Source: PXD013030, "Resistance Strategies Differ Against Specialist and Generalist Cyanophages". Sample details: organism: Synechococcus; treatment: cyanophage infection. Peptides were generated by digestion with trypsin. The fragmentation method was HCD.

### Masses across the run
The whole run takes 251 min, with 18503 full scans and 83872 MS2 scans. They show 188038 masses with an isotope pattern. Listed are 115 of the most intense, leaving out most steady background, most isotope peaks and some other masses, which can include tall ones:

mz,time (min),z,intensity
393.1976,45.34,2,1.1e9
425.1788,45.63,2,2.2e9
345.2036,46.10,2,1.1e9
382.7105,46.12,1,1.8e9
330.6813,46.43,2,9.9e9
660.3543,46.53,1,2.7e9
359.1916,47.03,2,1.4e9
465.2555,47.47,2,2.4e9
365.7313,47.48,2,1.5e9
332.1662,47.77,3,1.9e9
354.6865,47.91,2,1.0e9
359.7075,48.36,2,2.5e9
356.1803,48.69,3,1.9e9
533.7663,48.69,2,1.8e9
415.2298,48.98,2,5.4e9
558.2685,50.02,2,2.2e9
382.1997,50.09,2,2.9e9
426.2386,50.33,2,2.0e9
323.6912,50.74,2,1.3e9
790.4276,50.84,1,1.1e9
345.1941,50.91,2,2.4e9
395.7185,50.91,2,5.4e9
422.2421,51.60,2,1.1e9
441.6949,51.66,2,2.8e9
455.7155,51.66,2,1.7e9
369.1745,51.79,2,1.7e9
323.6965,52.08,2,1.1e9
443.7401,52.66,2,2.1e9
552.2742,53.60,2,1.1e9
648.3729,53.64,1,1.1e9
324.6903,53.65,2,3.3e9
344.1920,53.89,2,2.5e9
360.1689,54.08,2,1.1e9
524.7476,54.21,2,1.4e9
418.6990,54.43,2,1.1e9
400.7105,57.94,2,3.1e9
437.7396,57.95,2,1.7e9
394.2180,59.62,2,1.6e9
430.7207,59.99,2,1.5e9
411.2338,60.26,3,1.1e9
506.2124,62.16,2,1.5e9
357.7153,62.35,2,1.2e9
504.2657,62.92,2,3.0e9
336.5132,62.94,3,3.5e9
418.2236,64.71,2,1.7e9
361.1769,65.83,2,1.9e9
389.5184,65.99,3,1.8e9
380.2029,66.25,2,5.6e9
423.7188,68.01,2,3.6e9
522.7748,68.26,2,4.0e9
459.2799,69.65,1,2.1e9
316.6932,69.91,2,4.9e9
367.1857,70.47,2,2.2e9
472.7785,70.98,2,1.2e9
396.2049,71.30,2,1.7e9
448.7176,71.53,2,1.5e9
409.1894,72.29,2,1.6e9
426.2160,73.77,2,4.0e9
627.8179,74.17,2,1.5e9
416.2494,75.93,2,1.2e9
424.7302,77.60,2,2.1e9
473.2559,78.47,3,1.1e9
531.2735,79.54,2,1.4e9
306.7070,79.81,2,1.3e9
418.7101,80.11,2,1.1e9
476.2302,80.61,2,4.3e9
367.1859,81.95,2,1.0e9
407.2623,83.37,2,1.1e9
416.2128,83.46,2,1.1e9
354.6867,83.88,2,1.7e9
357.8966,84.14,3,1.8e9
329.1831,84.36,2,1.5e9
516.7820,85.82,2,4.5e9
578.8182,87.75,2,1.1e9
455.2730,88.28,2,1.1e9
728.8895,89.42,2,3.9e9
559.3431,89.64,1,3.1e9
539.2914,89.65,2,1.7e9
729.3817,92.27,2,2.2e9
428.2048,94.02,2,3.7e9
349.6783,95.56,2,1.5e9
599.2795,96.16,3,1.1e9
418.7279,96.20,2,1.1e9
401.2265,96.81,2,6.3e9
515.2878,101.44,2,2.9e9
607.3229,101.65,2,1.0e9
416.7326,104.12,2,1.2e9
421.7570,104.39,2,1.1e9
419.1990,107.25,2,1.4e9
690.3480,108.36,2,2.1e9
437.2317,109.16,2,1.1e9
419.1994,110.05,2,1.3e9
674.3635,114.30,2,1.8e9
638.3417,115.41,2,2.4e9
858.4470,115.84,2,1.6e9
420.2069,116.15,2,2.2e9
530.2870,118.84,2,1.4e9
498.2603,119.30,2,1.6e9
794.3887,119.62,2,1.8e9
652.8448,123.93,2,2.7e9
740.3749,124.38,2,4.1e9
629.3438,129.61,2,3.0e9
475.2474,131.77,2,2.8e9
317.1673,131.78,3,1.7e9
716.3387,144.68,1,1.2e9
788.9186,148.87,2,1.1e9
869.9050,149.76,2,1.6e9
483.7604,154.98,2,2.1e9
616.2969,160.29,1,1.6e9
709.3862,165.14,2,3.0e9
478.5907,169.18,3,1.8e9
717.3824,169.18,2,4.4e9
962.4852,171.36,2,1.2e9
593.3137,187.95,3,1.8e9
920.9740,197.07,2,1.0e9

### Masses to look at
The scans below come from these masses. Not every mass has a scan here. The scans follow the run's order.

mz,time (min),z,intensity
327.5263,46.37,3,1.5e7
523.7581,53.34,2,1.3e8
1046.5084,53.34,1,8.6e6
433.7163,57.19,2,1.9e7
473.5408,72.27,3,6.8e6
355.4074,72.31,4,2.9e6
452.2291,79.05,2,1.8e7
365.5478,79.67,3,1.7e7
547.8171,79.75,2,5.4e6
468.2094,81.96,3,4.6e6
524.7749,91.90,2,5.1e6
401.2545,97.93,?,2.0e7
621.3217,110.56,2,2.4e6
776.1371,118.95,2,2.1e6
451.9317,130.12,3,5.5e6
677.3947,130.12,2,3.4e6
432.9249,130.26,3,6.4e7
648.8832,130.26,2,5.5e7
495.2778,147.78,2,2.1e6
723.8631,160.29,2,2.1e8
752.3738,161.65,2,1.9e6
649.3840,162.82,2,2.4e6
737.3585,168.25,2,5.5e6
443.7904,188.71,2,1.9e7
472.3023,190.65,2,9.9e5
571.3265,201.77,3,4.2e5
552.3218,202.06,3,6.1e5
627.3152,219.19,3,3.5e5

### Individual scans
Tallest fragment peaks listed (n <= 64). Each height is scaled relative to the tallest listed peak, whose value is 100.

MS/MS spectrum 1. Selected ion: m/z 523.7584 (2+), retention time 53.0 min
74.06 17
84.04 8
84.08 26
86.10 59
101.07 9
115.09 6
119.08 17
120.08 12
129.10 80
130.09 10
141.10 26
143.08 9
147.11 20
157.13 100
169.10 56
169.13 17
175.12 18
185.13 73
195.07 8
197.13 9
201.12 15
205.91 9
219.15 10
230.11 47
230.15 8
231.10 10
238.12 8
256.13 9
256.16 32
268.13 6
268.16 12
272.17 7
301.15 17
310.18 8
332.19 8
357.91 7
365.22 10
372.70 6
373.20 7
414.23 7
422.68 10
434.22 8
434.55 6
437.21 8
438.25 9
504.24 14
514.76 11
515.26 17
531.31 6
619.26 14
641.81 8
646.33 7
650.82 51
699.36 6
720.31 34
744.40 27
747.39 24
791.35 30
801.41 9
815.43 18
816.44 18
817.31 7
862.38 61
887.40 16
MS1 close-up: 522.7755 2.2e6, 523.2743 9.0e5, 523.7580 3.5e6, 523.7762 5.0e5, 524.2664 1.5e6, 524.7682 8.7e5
Labelled peaks:
147.11	y1
332.19	y3
504.24	y5
619.26	y6
720.31	y7
791.35	y8
862.38	y9
185.13	b2
256.16	b3
129.10	y1-H2O
130.09	y1-NH3
157.13	a2
74.06	immonium T
84.08	immonium K-NH3
86.10	immonium L/I
Leading candidate: ALAATDGDANK
Estimated confidence: 99%

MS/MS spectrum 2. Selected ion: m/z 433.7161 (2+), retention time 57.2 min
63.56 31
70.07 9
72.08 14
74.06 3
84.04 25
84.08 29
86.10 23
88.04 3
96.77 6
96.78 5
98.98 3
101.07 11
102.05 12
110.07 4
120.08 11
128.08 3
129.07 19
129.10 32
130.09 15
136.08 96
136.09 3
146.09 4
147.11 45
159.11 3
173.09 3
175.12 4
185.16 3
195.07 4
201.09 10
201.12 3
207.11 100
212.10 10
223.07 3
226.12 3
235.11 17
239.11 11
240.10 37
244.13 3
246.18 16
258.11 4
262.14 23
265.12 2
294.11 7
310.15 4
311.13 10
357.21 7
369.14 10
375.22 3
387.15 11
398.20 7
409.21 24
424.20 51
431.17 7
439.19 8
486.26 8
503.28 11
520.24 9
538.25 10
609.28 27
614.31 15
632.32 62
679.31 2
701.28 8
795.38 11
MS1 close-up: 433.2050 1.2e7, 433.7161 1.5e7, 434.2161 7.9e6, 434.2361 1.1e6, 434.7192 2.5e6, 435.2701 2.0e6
Labelled peaks:
147.11	y1
246.18	y2
375.22	y3
503.28	y4
632.32	y5
795.38	y6
398.20	y6^2
235.11	b2
129.10	y1-H2O
130.09	y1-NH3
357.21	y3-H2O
486.26	y4-NH3
614.31	y5-H2O
207.11	a2
240.10	internal-EQ-H2O
258.11	internal-EQ
369.14	internal-EQE-H2O
387.15	internal-EQE
72.08	immonium V
84.04	immonium E-H2O
84.08	immonium K-NH3
101.07	immonium Q
102.05	immonium E
136.08	immonium Y
Leading candidate: AYEQEVK
Estimated confidence: 99%

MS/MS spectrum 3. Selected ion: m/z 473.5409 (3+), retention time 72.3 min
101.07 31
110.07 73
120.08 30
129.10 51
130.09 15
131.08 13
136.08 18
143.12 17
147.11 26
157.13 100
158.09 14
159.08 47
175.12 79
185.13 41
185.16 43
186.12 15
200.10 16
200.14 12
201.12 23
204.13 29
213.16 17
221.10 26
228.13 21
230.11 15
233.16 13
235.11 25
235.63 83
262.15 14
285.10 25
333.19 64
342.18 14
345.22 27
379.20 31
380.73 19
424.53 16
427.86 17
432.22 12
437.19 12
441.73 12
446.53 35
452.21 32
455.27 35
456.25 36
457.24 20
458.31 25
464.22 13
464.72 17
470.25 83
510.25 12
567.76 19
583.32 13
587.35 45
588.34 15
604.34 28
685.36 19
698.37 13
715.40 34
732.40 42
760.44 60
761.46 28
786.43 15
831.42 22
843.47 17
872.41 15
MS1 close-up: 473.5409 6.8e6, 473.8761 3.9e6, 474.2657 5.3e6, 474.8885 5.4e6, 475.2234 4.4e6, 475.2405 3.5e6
Labelled peaks:
175.12	y1
262.15	y2
333.19	y3
470.25	y4
235.63	y4^2
583.32	y5
379.20	y7^2
510.25	y9^2
567.76	y10^2
424.53	y11^3
285.10	b2
158.09	y1-NH3
221.10	b2-CH4SO
452.21	prec-CH4SO^3
110.07	immonium H
120.08	immonium F
Leading candidate: M[+15.9949]HDFDSSIHASR
Estimated confidence: 99%

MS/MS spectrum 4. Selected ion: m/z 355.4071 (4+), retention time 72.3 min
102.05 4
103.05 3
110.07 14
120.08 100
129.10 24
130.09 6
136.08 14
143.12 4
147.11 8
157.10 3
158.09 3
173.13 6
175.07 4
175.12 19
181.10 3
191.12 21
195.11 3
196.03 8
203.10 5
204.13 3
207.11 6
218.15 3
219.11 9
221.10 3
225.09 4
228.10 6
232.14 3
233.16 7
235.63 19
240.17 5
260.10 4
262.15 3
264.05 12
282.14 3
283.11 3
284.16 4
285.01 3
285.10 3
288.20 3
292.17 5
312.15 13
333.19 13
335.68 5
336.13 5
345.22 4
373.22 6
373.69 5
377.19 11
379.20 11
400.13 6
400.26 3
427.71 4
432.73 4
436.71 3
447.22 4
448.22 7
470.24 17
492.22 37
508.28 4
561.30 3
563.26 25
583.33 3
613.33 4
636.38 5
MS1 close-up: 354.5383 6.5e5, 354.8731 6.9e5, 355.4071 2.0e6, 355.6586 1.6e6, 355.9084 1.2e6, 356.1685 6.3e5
The same neutral mass as scan 3, at another charge and at about the same time. Recurring here: that scan's b2, y1, y2, y3, y4, y4^2, y5 and y7^2.
Labelled peaks:
175.12	y1
262.15	y2
333.19	y3
470.24	y4
235.63	y4^2
583.33	y5
292.17	y5^2
195.11	y5^3
335.68	y6^2
379.20	y7^2
436.71	y8^2
285.10	b2
400.13	b3
158.09	y1-NH3
427.71	y8-H2O^2
221.10	b2-CH4SO
336.13	b3-CH4SO
175.07	internal-SS
110.07	immonium H
120.08	immonium F
Leading candidate: M[+15.9949]HDFDSSIHASR
Estimated confidence: 99%

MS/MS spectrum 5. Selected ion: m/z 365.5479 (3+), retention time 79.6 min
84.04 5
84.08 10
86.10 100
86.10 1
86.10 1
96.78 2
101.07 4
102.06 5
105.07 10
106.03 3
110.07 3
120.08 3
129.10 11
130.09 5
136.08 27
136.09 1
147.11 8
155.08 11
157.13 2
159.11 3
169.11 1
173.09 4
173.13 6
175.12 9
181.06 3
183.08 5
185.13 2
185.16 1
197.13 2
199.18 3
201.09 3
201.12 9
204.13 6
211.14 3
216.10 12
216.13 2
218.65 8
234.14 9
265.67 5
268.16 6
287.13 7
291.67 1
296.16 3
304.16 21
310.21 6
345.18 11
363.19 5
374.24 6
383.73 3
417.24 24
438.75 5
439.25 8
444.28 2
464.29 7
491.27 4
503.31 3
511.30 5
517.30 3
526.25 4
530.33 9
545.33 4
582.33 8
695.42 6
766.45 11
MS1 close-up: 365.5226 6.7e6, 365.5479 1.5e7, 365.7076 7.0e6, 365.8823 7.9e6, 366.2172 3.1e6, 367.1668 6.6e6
Labelled peaks:
147.11	y1
204.13	y2
159.11	y3^2
374.24	y4
511.30	y5
582.33	y6
291.67	y6^2
695.42	y7
766.45	y8
383.73	y8^2
491.27	y10^2
201.12	b2
129.10	y1-H2O
130.09	y1-NH3
439.25	y9-NH3^2
173.13	a2
287.13	internal-SQA
84.04	immonium Q-NH3
84.08	immonium K-NH3
86.10	immonium L/I
101.07	immonium Q
110.07	immonium H
Leading candidate: ISQAIAHGIGK
Estimated confidence: 99%

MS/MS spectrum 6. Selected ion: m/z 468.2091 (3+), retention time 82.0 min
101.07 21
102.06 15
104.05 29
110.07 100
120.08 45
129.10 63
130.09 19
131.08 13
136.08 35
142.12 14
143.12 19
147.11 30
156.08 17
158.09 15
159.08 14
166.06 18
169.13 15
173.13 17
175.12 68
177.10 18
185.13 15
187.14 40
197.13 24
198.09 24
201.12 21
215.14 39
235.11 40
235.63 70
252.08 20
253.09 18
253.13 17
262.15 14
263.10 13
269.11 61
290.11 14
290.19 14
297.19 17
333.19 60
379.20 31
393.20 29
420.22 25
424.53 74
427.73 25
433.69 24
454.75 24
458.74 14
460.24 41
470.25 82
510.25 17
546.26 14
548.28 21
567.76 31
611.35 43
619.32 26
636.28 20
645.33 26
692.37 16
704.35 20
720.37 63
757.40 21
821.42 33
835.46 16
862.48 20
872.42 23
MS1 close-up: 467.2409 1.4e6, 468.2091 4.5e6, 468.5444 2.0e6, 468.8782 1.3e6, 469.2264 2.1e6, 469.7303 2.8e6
Relative to scan 4, this peptide measures about 15.99 Da lighter. The peaks in common include that scan's y1, y2, y3, y4, y4^2 and y7^2. Moved by the same mass: that scan's b2 to 269.11.
Labelled peaks:
175.12	y1
262.15	y2
333.19	y3
470.25	y4
235.63	y4^2
757.40	y7
379.20	y7^2
872.42	y8
510.25	y9^2
567.76	y10^2
424.53	y11^3
269.11	b2
158.09	y1-NH3
104.05	immonium M
110.07	immonium H
120.08	immonium F
Leading candidate: MHDFDSSIHASR
Estimated confidence: 99%

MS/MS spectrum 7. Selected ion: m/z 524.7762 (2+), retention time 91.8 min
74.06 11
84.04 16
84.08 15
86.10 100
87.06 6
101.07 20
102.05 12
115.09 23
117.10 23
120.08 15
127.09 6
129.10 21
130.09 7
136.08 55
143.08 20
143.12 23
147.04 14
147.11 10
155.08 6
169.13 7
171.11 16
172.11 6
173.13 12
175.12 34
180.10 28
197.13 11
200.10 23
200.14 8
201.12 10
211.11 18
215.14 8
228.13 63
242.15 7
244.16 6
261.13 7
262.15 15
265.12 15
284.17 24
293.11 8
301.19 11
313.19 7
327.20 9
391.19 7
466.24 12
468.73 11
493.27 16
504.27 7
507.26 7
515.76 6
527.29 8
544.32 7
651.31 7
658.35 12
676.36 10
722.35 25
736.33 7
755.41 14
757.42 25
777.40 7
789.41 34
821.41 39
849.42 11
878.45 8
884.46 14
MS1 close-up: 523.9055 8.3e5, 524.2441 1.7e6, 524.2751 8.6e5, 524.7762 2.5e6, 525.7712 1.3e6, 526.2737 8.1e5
Labelled peaks:
175.12	y1
391.19	y3
504.27	y4
651.31	y5
722.35	y6
821.41	y7
228.13	b2
327.20	b3
658.35	b6
757.42	y7-CH4SO
466.24	y8-H2O^2
211.11	b2-NH3
200.14	a2
515.76	prec-H2O^2
84.04	immonium E-H2O
86.10	immonium L/I
101.07	immonium Q
102.05	immonium E
Leading candidate: VQVAM[+15.9949]LSER
Estimated confidence: 99%

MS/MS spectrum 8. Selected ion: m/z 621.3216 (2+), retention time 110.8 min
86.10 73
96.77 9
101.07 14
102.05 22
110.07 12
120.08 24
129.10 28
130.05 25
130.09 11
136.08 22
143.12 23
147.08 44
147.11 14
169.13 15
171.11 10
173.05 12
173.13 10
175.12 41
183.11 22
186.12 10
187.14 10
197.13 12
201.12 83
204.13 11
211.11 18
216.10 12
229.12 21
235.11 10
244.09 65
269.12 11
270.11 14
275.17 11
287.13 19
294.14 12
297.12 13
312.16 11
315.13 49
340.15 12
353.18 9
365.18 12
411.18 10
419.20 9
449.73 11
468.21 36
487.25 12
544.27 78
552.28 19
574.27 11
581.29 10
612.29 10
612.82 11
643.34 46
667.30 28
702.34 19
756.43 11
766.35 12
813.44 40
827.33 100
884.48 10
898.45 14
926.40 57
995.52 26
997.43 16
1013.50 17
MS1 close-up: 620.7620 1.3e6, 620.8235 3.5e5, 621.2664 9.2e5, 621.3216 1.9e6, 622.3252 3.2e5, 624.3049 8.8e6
Labelled peaks: no ion series assigned
Leading candidate: unknown
Part of the spectrum fits: GDAAVC[+57.0215]DFTER [z=2] - b2 173.05, y1 175.12, b3 244.09, b4 315.13, y4 552.28, y5 667.30, y8 997.43

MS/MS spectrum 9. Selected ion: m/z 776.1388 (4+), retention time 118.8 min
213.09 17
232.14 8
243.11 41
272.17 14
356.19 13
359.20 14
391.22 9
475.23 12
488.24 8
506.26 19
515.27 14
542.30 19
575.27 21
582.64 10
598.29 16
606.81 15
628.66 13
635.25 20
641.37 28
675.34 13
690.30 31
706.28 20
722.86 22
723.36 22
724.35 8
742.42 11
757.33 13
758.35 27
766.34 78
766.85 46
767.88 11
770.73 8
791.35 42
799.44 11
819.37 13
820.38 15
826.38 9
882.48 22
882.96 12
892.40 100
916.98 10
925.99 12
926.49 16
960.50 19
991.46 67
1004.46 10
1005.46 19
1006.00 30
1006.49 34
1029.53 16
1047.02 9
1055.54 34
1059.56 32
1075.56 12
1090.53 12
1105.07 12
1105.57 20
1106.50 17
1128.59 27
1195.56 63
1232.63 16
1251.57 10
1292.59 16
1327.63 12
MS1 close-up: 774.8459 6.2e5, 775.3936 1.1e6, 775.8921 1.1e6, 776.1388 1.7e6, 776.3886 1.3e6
Labelled peaks:
272.17	y2
359.20	y3
575.27	y5
690.30	y6
791.35	y7
892.40	y8
991.46	y9
1090.53	y10
542.30	b6
641.37	b7
742.42	b8
799.44	b9
1029.53	b11
515.27	b11^2
1128.59	b12
882.48	b19^2
925.99	b20^2
1006.00	b21^2
1055.54	b22^2
1105.07	b23^2
770.73	b24^3
391.22	b9-H2O^2
506.26	b11-H2O^2
916.98	b20-H2O^2
1047.02	b22-NH3^2
243.11	internal-QGG
926.49	b20^2 iso1
1105.57	b23^2 iso1
Leading candidate: RGGSALVTGTEVKPPQGGASC[+57.0215]VVTTDSESPR at M+1
Estimated confidence: 99%

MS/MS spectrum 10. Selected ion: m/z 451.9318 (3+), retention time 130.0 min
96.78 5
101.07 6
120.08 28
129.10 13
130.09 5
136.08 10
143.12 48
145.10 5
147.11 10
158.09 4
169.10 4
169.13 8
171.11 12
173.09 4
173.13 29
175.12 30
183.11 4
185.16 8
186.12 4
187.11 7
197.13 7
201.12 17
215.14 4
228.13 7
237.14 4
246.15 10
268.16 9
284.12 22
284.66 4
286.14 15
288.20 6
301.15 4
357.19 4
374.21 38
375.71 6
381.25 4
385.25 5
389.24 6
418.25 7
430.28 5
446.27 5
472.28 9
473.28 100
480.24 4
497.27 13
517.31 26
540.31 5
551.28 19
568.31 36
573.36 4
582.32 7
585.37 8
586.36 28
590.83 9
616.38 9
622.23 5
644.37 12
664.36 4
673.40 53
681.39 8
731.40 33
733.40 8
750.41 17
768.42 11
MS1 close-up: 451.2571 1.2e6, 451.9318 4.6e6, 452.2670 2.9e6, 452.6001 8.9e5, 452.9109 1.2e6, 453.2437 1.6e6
Labelled peaks:
175.12	y1
246.15	y2
374.21	y3
473.28	y4
237.14	y4^2
586.36	y5
673.40	y6
301.15	b2
497.27	b4
568.31	b5
284.66	b5^2
681.39	b6
768.42	b7
158.09	y1-NH3
357.19	y3-NH3
284.12	b2-NH3
480.24	b4-NH3
551.28	b5-NH3
664.36	b6-NH3
750.41	b7-H2O
375.71	b7-H2O^2
540.31	a5
143.12	internal-VA-CO
169.13	internal-PV-CO
171.11	internal-VA
173.13	internal-LS-CO
183.11	internal-LS-H2O
197.13	internal-PV
201.12	internal-LS
228.13	internal-VQ
268.16	internal-PVA
381.25	internal-PVAL
101.07	immonium Q
Leading candidate: [+57.0215]-DKPVALSIVQAR
Estimated confidence: 35%
Other candidates: DK[+57.0215]PVALSIVQAR - 30%; D[+57.0215]KPVALSIVQAR - 5%

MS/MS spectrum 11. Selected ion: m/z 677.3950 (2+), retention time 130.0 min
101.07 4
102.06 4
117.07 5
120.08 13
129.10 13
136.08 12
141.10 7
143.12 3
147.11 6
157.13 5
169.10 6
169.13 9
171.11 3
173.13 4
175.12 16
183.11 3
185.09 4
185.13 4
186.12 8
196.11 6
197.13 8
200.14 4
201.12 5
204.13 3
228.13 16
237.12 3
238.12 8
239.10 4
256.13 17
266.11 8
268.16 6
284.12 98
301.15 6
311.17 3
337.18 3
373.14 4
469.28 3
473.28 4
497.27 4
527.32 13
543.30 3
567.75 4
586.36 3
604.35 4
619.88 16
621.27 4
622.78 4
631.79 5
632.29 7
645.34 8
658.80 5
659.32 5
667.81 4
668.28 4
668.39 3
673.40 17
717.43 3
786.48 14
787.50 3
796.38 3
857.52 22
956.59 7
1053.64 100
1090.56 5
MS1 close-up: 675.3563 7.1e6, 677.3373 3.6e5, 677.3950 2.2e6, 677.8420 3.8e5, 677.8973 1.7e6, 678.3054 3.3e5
Labelled peaks:
175.12	y1
473.28	y4
586.36	y5
673.40	y6
786.48	y7
857.52	y8
956.59	y9
1053.64	y10
527.32	y10^2
619.88	y11^2
301.15	b2
497.27	b4
284.12	b2-NH3
469.28	a4
668.39	prec-H2O^2
143.12	internal-VA-CO
157.13	internal-AL-CO
169.13	internal-PV-CO
171.11	internal-VA
173.13	internal-LS-CO
183.11	internal-LS-H2O
185.13	internal-AL
197.13	internal-PV
200.14	internal-VQ-CO
201.12	internal-LS
228.13	internal-VQ
268.16	internal-PVA
101.07	immonium Q
Leading candidate: DK[+57.0215]PVALSIVQAR
Estimated confidence: 70%
Other candidates: [+57.0215]-DKPVALSIVQAR - 5%

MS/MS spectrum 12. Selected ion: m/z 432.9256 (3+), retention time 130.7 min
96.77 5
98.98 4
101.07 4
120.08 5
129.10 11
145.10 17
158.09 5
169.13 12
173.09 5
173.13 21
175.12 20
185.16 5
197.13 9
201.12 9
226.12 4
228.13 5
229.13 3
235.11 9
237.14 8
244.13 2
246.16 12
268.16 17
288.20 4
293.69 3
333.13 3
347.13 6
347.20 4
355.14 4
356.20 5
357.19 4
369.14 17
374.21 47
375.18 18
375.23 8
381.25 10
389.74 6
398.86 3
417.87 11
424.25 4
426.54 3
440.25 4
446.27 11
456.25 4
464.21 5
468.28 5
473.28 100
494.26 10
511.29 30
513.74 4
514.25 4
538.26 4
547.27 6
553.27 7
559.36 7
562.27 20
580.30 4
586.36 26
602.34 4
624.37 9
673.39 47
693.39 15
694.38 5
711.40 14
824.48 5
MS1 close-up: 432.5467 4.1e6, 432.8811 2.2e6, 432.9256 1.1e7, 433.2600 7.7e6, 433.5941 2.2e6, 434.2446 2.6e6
Labelled peaks:
175.12	y1
246.16	y2
374.21	y3
473.28	y4
237.14	y4^2
586.36	y5
293.69	y5^2
673.39	y6
244.13	b2
440.25	b4
511.29	b5
624.37	b6
711.40	b7
356.20	b7^2
824.48	b8
158.09	y1-NH3
229.13	y2-NH3
357.19	y3-NH3
456.25	y4-NH3
226.12	b2-H2O
494.26	b5-NH3
693.39	b7-H2O
347.20	b7-H2O^2
169.13	internal-PV-CO
173.13	internal-LS-CO
197.13	internal-PV
201.12	internal-LS
228.13	internal-VQ
268.16	internal-PVA
381.25	internal-PVAL
468.28	internal-PVALS
101.07	immonium Q
Leading candidate: DKPVALSIVQAR
Estimated confidence: 98%

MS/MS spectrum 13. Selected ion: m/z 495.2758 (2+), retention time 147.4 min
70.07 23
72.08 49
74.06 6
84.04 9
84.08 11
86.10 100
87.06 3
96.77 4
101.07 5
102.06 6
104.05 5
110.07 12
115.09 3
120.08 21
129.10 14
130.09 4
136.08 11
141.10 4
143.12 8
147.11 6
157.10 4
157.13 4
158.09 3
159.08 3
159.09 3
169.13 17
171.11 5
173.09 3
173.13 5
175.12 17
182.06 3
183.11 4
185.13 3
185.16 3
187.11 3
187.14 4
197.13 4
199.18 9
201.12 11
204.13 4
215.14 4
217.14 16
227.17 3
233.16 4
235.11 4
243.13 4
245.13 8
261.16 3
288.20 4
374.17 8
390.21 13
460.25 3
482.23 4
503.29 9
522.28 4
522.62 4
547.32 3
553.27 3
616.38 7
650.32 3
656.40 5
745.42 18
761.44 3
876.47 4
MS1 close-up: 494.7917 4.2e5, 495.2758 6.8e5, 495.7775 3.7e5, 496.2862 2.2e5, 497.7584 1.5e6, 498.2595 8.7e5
Labelled peaks:
175.12	y1
390.21	y4
503.29	y5
616.38	y6
745.42	y7
876.47	y8
245.13	b2
374.17	b3
158.09	y1-NH3
217.14	a2
74.06	immonium T
84.04	immonium E-H2O
86.10	immonium L/I
102.06	immonium E
104.05	immonium M
Leading candidate: LMELLGTGR
Estimated confidence: 99%

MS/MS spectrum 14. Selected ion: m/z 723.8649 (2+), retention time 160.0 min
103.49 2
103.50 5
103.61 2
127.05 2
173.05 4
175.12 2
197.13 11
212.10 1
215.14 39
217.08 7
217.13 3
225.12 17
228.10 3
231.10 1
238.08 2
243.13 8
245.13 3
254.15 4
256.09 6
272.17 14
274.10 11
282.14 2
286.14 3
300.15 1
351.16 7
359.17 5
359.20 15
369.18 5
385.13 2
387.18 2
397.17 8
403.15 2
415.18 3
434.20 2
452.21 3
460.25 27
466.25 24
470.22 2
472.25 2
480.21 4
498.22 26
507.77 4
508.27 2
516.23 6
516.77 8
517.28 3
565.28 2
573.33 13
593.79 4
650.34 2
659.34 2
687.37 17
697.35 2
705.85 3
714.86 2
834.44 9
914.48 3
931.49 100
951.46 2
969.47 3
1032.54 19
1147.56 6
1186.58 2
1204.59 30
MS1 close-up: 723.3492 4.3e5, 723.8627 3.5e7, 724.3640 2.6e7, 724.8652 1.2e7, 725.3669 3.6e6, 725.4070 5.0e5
Labelled peaks:
175.12	y1
272.17	y2
359.20	y3
460.25	y4
573.33	y5
687.37	y6
834.44	y7
931.49	y8
466.25	y8^2
1032.54	y9
516.77	y9^2
1147.56	y10
1204.59	y11
659.34	y12^2
243.13	b2
300.15	b3
415.18	b4
516.23	b5
914.48	y8-NH3
507.77	y9-H2O^2
508.27	y9-NH3^2
565.28	y10-H2O^2
1186.58	y11-H2O
593.79	y11-H2O^2
650.34	y12-H2O^2
225.12	b2-H2O
282.14	b3-H2O
397.17	b4-H2O
498.22	b5-H2O
215.14	a2
387.18	a4
714.86	prec-H2O^2
173.05	internal-GD
217.08	internal-DT
217.13	internal-PF-CO
245.13	internal-PF
256.09	internal-GDT-H2O
274.10	internal-GDT
286.14	internal-LGD
359.17	internal-PFN
472.25	internal-PFNI
Leading candidate: ELGDTPFNITSPR
Estimated confidence: 99%

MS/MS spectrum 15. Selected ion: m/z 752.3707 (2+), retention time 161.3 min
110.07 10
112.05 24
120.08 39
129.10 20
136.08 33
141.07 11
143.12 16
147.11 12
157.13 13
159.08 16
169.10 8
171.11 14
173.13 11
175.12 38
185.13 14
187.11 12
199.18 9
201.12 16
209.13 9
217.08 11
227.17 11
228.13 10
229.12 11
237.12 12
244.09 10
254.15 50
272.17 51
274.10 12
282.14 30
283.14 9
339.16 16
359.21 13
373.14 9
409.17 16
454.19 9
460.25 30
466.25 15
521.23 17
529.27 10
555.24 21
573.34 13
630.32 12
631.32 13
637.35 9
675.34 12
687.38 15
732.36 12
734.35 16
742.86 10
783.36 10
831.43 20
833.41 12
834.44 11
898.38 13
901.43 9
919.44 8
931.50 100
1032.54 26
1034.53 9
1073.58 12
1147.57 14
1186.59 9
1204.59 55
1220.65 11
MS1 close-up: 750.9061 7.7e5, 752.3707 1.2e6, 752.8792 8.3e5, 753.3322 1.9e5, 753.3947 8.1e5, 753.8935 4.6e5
Labelled peaks:
175.12	y1
272.17	y2
359.21	y3
460.25	y4
573.34	y5
687.38	y6
834.44	y7
931.50	y8
466.25	y8^2
1032.54	y9
1147.57	y10
1204.59	y11
1186.59	y11-H2O
282.14	b2-H2O
339.16	b3-H2O
454.19	b4-H2O
555.24	b5-H2O
159.08	a1
143.12	internal-LG-CO
171.11	internal-LG
217.08	internal-DT
228.13	internal-NI
274.10	internal-GDT
120.08	immonium F
Leading candidate: E[+57.0215]LGDTPFNITSPR
Estimated confidence: 45%
Other candidates: [+57.0215]-ELGDTPFNITSPR - 10%

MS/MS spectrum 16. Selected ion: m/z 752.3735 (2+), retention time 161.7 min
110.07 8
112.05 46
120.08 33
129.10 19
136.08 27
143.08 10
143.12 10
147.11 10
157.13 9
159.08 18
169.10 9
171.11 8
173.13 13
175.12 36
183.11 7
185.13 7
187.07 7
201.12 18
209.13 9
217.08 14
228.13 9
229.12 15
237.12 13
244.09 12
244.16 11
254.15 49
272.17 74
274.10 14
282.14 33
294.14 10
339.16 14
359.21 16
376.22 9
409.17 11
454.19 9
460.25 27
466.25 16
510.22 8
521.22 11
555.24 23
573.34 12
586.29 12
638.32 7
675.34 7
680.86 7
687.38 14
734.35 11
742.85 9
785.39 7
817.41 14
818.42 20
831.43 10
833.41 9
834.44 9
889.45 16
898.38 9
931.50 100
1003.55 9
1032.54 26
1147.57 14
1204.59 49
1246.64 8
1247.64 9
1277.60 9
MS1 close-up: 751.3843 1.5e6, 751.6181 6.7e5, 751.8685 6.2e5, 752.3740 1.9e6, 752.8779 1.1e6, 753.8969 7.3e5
Compared with scan 14, the neutral mass is about 57.02 Da heavier. Shared peaks include scan 14's y5, y6, y7, y8, y8^2, y9, y10 and y11.
Labelled peaks:
175.12	y1
272.17	y2
359.21	y3
460.25	y4
573.34	y5
687.38	y6
834.44	y7
931.50	y8
466.25	y8^2
1032.54	y9
1147.57	y10
1204.59	y11
817.41	y7-NH3
282.14	b2-H2O
339.16	b3-H2O
454.19	b4-H2O
555.24	b5-H2O
159.08	a1
143.12	internal-LG-CO
171.11	internal-LG
217.08	internal-DT
228.13	internal-NI
274.10	internal-GDT
120.08	immonium F
Leading candidate: E[+57.0215]LGDTPFNITSPR
Estimated confidence: 50%
Other candidates: [+57.0215]-ELGDTPFNITSPR - 35%

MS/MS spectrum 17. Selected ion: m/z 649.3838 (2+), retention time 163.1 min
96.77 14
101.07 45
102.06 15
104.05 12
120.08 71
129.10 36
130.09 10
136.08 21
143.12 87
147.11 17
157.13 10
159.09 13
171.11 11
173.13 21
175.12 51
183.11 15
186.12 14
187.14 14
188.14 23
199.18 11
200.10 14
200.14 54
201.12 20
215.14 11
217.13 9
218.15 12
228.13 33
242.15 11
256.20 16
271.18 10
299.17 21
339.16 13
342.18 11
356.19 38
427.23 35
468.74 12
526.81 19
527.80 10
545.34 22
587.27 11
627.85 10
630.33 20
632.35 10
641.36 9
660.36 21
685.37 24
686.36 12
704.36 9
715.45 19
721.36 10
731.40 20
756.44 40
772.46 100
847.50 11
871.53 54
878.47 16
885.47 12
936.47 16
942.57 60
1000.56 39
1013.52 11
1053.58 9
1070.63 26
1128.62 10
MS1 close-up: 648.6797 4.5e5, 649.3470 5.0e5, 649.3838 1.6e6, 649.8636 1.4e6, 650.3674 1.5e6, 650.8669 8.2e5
Labelled peaks:
175.12	y1
545.34	y5
715.45	y7
772.46	y8
871.53	y9
942.57	y10
1070.63	y11
228.13	b2
356.19	b3
427.23	b4
526.81	y11-H2O^2
339.16	b3-NH3
200.14	a2
299.17	internal-QAV
101.07	immonium Q
Leading candidate: NLQAVGGLSLVAR
Estimated confidence: 99%

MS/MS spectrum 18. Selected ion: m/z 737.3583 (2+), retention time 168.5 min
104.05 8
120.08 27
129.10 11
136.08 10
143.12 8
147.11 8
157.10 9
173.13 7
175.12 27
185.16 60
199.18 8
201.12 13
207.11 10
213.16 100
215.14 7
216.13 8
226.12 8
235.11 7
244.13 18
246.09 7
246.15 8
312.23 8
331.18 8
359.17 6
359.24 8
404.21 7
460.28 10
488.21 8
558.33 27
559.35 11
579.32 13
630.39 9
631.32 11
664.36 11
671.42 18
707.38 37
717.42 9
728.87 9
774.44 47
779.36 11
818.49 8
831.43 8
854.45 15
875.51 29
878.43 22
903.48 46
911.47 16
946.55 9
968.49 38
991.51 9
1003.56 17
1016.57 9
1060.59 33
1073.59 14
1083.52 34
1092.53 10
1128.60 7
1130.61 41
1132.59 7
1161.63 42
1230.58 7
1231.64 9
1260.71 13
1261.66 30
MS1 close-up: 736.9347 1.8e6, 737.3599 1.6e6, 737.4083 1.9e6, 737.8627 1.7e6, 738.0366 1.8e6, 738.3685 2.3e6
Labelled peaks:
175.12	y1
246.15	y2
359.24	y3
579.32	y5
707.38	y7
854.45	y8
911.47	y9
968.49	y10
1083.52	y11
1230.58	y12
157.10	b2
244.13	b3
226.12	b3-H2O
488.21	b5-H2O
129.10	a2
216.13	a3
120.08	immonium F
136.08	immonium Y
Leading candidate: VGSFDGGFGAGYLAR
Estimated confidence: 99%
Likely co-fragmented peptide: VLMGGLEGSAVTAIR [z=2] - b2 213.16, y4 460.28, y6 630.39, y7 717.42, y8 774.44, y9 903.48, y10 1016.57, y11 1073.59, y12 1130.61

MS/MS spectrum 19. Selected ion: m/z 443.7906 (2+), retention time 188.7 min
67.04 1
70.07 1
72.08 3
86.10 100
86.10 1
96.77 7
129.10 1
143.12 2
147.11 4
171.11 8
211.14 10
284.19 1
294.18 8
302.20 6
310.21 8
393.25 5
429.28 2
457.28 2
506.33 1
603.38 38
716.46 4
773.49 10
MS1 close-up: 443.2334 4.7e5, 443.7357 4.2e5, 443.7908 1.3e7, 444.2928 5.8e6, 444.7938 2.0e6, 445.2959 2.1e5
Labelled peaks:
147.11	y1
294.18	y2
393.25	y3
506.33	y4
603.38	y5
302.20	y5^2
716.46	y6
773.49	y7
171.11	b2
284.19	b3
129.10	y1-H2O
143.12	a2
211.14	internal-IP
310.21	internal-PLV
457.28	internal-PLVF
70.07	immonium P
72.08	immonium V
86.10	immonium L/I
Leading candidate: LGIPLVFK
Estimated confidence: 99%

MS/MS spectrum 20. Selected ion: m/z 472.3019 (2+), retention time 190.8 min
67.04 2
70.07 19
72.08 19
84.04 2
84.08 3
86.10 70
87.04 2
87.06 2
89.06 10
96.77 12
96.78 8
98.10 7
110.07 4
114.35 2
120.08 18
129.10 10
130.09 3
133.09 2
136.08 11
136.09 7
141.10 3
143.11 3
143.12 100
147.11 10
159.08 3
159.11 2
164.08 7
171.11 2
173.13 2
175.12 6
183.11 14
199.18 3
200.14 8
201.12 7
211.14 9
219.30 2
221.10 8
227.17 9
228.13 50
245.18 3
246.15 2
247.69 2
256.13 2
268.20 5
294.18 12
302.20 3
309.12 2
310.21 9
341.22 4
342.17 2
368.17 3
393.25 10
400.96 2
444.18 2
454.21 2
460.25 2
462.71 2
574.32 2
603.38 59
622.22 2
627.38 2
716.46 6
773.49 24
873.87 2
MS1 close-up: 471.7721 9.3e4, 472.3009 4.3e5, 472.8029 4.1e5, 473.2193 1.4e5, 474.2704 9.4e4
Relative to scan 19, the neutral mass is about 57.02 Da heavier. The peaks in common include scan 19's y1, y2, y3, y5, y5^2, y6 and y7. Shifted by that mass: scan 19's b2 to 228.13, b3 to 341.22.
Labelled peaks:
147.11	y1
294.18	y2
393.25	y3
603.38	y5
302.20	y5^2
716.46	y6
773.49	y7
171.11	b1
228.13	b2
341.22	b3
129.10	y1-H2O
130.09	y1-NH3
143.12	a1
200.14	a2
211.14	internal-IP
310.21	internal-PLV
70.07	immonium P
72.08	immonium V
84.08	immonium K-NH3
86.10	immonium L/I
120.08	immonium F
Leading candidate: [+57.0215]-LGIPLVFK
Estimated confidence: 85%

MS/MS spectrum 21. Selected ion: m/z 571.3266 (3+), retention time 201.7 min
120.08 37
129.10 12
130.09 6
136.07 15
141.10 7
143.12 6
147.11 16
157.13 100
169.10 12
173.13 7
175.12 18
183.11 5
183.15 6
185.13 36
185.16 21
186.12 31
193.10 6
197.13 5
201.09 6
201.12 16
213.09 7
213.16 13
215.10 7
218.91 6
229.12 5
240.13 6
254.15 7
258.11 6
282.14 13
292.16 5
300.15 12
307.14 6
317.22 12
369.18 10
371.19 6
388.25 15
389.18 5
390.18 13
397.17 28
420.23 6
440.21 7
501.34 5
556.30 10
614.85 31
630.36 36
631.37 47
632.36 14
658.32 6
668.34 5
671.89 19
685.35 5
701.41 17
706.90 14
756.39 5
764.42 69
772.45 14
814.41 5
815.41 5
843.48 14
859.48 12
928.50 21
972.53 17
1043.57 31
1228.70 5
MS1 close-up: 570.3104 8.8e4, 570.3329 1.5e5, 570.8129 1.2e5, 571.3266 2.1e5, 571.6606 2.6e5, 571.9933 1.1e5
Labelled peaks:
147.11	y1
317.22	y3
388.25	y4
501.34	y5
701.41	y7
772.45	y8
843.48	y9
972.53	y10
1043.57	y11
614.85	y12^2
706.90	y14^2
764.42	y15^2
185.13	b2
300.15	b3
371.19	b4
129.10	y1-H2O
130.09	y1-NH3
282.14	b3-H2O
157.13	a2
201.09	internal-AE
201.12	internal-LD-CO
229.12	internal-LD
Leading candidate: ALDAIK[+57.0215]AEAAEAIAGLK
Estimated confidence: 90%

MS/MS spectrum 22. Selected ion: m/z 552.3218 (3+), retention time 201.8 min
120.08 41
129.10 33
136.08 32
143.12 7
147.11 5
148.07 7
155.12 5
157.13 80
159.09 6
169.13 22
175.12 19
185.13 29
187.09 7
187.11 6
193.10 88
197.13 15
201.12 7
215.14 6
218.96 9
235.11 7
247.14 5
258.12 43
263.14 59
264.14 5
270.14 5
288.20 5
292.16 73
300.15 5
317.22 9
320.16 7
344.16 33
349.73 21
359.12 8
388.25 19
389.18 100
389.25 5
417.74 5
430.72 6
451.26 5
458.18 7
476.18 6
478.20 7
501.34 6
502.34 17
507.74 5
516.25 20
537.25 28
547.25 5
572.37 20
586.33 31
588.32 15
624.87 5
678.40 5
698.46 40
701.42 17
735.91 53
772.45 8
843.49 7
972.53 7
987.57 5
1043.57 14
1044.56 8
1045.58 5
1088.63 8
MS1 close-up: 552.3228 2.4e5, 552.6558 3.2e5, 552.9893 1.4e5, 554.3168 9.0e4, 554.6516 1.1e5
Relative to scan 21, this peptide measures about 57.01 Da lighter. Shared peaks include scan 21's y3, y4, y5, y7, y8, y9, y10 and y11. Shifted by that mass, divided by the ion's charge: that scan's y12^2 to 586.33, y14^2 to 678.40, y15^2 to 735.91.
Labelled peaks:
147.11	y1
317.22	y3
388.25	y4
501.34	y5
572.37	y6
701.42	y7
772.45	y8
843.49	y9
972.53	y10
1043.57	y11
586.33	y12^2
678.40	y14^2
735.91	y15^2
185.13	b2
300.15	b3
129.10	y1-H2O
157.13	a2
Leading candidate: ALDAIKAEAAEAIAGLK
Estimated confidence: 90%

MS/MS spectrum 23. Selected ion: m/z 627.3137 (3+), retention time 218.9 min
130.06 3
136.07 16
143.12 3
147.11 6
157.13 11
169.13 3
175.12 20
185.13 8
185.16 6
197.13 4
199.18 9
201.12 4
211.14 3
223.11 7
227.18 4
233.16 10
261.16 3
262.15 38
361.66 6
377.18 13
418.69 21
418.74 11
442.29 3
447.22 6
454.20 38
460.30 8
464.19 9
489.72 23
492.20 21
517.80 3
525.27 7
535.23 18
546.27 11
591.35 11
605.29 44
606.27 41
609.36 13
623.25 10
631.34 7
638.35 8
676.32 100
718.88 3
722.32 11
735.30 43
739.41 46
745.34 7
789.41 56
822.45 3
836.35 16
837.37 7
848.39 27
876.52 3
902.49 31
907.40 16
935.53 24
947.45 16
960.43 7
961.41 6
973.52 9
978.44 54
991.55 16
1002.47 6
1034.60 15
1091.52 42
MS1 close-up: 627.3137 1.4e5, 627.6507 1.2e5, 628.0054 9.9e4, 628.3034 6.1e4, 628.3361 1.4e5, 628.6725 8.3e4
Labelled peaks:
175.12	y1
262.15	y2
377.18	y3
492.20	y4
605.29	y5
676.32	y6
789.41	y7
902.49	y8
973.52	y9
623.25	b5
722.32	b6
361.66	b6^2
418.69	b7^2
907.40	b8
454.20	b8^2
978.44	b9
489.72	b9^2
1091.52	b10
546.27	b10^2
960.43	b9-H2O
961.41	b9-NH3
157.13	internal-AL-CO
185.13	internal-AL
199.18	internal-LI-CO
227.18	internal-LI
Leading candidate: HPDSWVNAALIAIDDSR
Estimated confidence: 99%
Likely co-fragmented peptide: IHFLDIPVVIEAAC[+57.0215]ER [z=3] - y3 464.19, y4 535.23, y5 606.27, y6 735.30, b6 739.41, y7 848.39, b8 935.53, b9 1034.60

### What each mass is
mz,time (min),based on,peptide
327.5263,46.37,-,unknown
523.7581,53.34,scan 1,ALAATDGDANK
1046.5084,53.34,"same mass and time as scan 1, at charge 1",ALAATDGDANK
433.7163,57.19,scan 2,AYEQEVK
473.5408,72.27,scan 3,M[+15.9949]HDFDSSIHASR
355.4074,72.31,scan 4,M[+15.9949]HDFDSSIHASR
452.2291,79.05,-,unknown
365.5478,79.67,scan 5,ISQAIAHGIGK
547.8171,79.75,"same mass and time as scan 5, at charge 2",ISQAIAHGIGK
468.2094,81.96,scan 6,MHDFDSSIHASR
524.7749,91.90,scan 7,VQVAM[+15.9949]LSER
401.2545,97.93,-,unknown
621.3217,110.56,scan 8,unknown
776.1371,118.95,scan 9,RGGSALVTGTEVKPPQGGASC[+57.0215]VVTTDSESPR at M+1
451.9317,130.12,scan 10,[+57.0215]-DKPVALSIVQAR (only a guess)
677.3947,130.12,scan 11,DK[+57.0215]PVALSIVQAR (uncertain)
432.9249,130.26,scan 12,DKPVALSIVQAR
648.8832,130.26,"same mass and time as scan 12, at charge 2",DKPVALSIVQAR
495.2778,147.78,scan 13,LMELLGTGR
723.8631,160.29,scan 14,ELGDTPFNITSPR
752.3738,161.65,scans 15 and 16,E[+57.0215]LGDTPFNITSPR (site uncertain)
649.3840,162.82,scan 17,NLQAVGGLSLVAR
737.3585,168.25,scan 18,VGSFDGGFGAGYLAR
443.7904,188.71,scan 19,LGIPLVFK
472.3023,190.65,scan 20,[+57.0215]-LGIPLVFK
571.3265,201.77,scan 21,ALDAIK[+57.0215]AEAAEAIAGLK
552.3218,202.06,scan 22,ALDAIKAEAAEAIAGLK
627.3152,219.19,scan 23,HPDSWVNAALIAIDDSR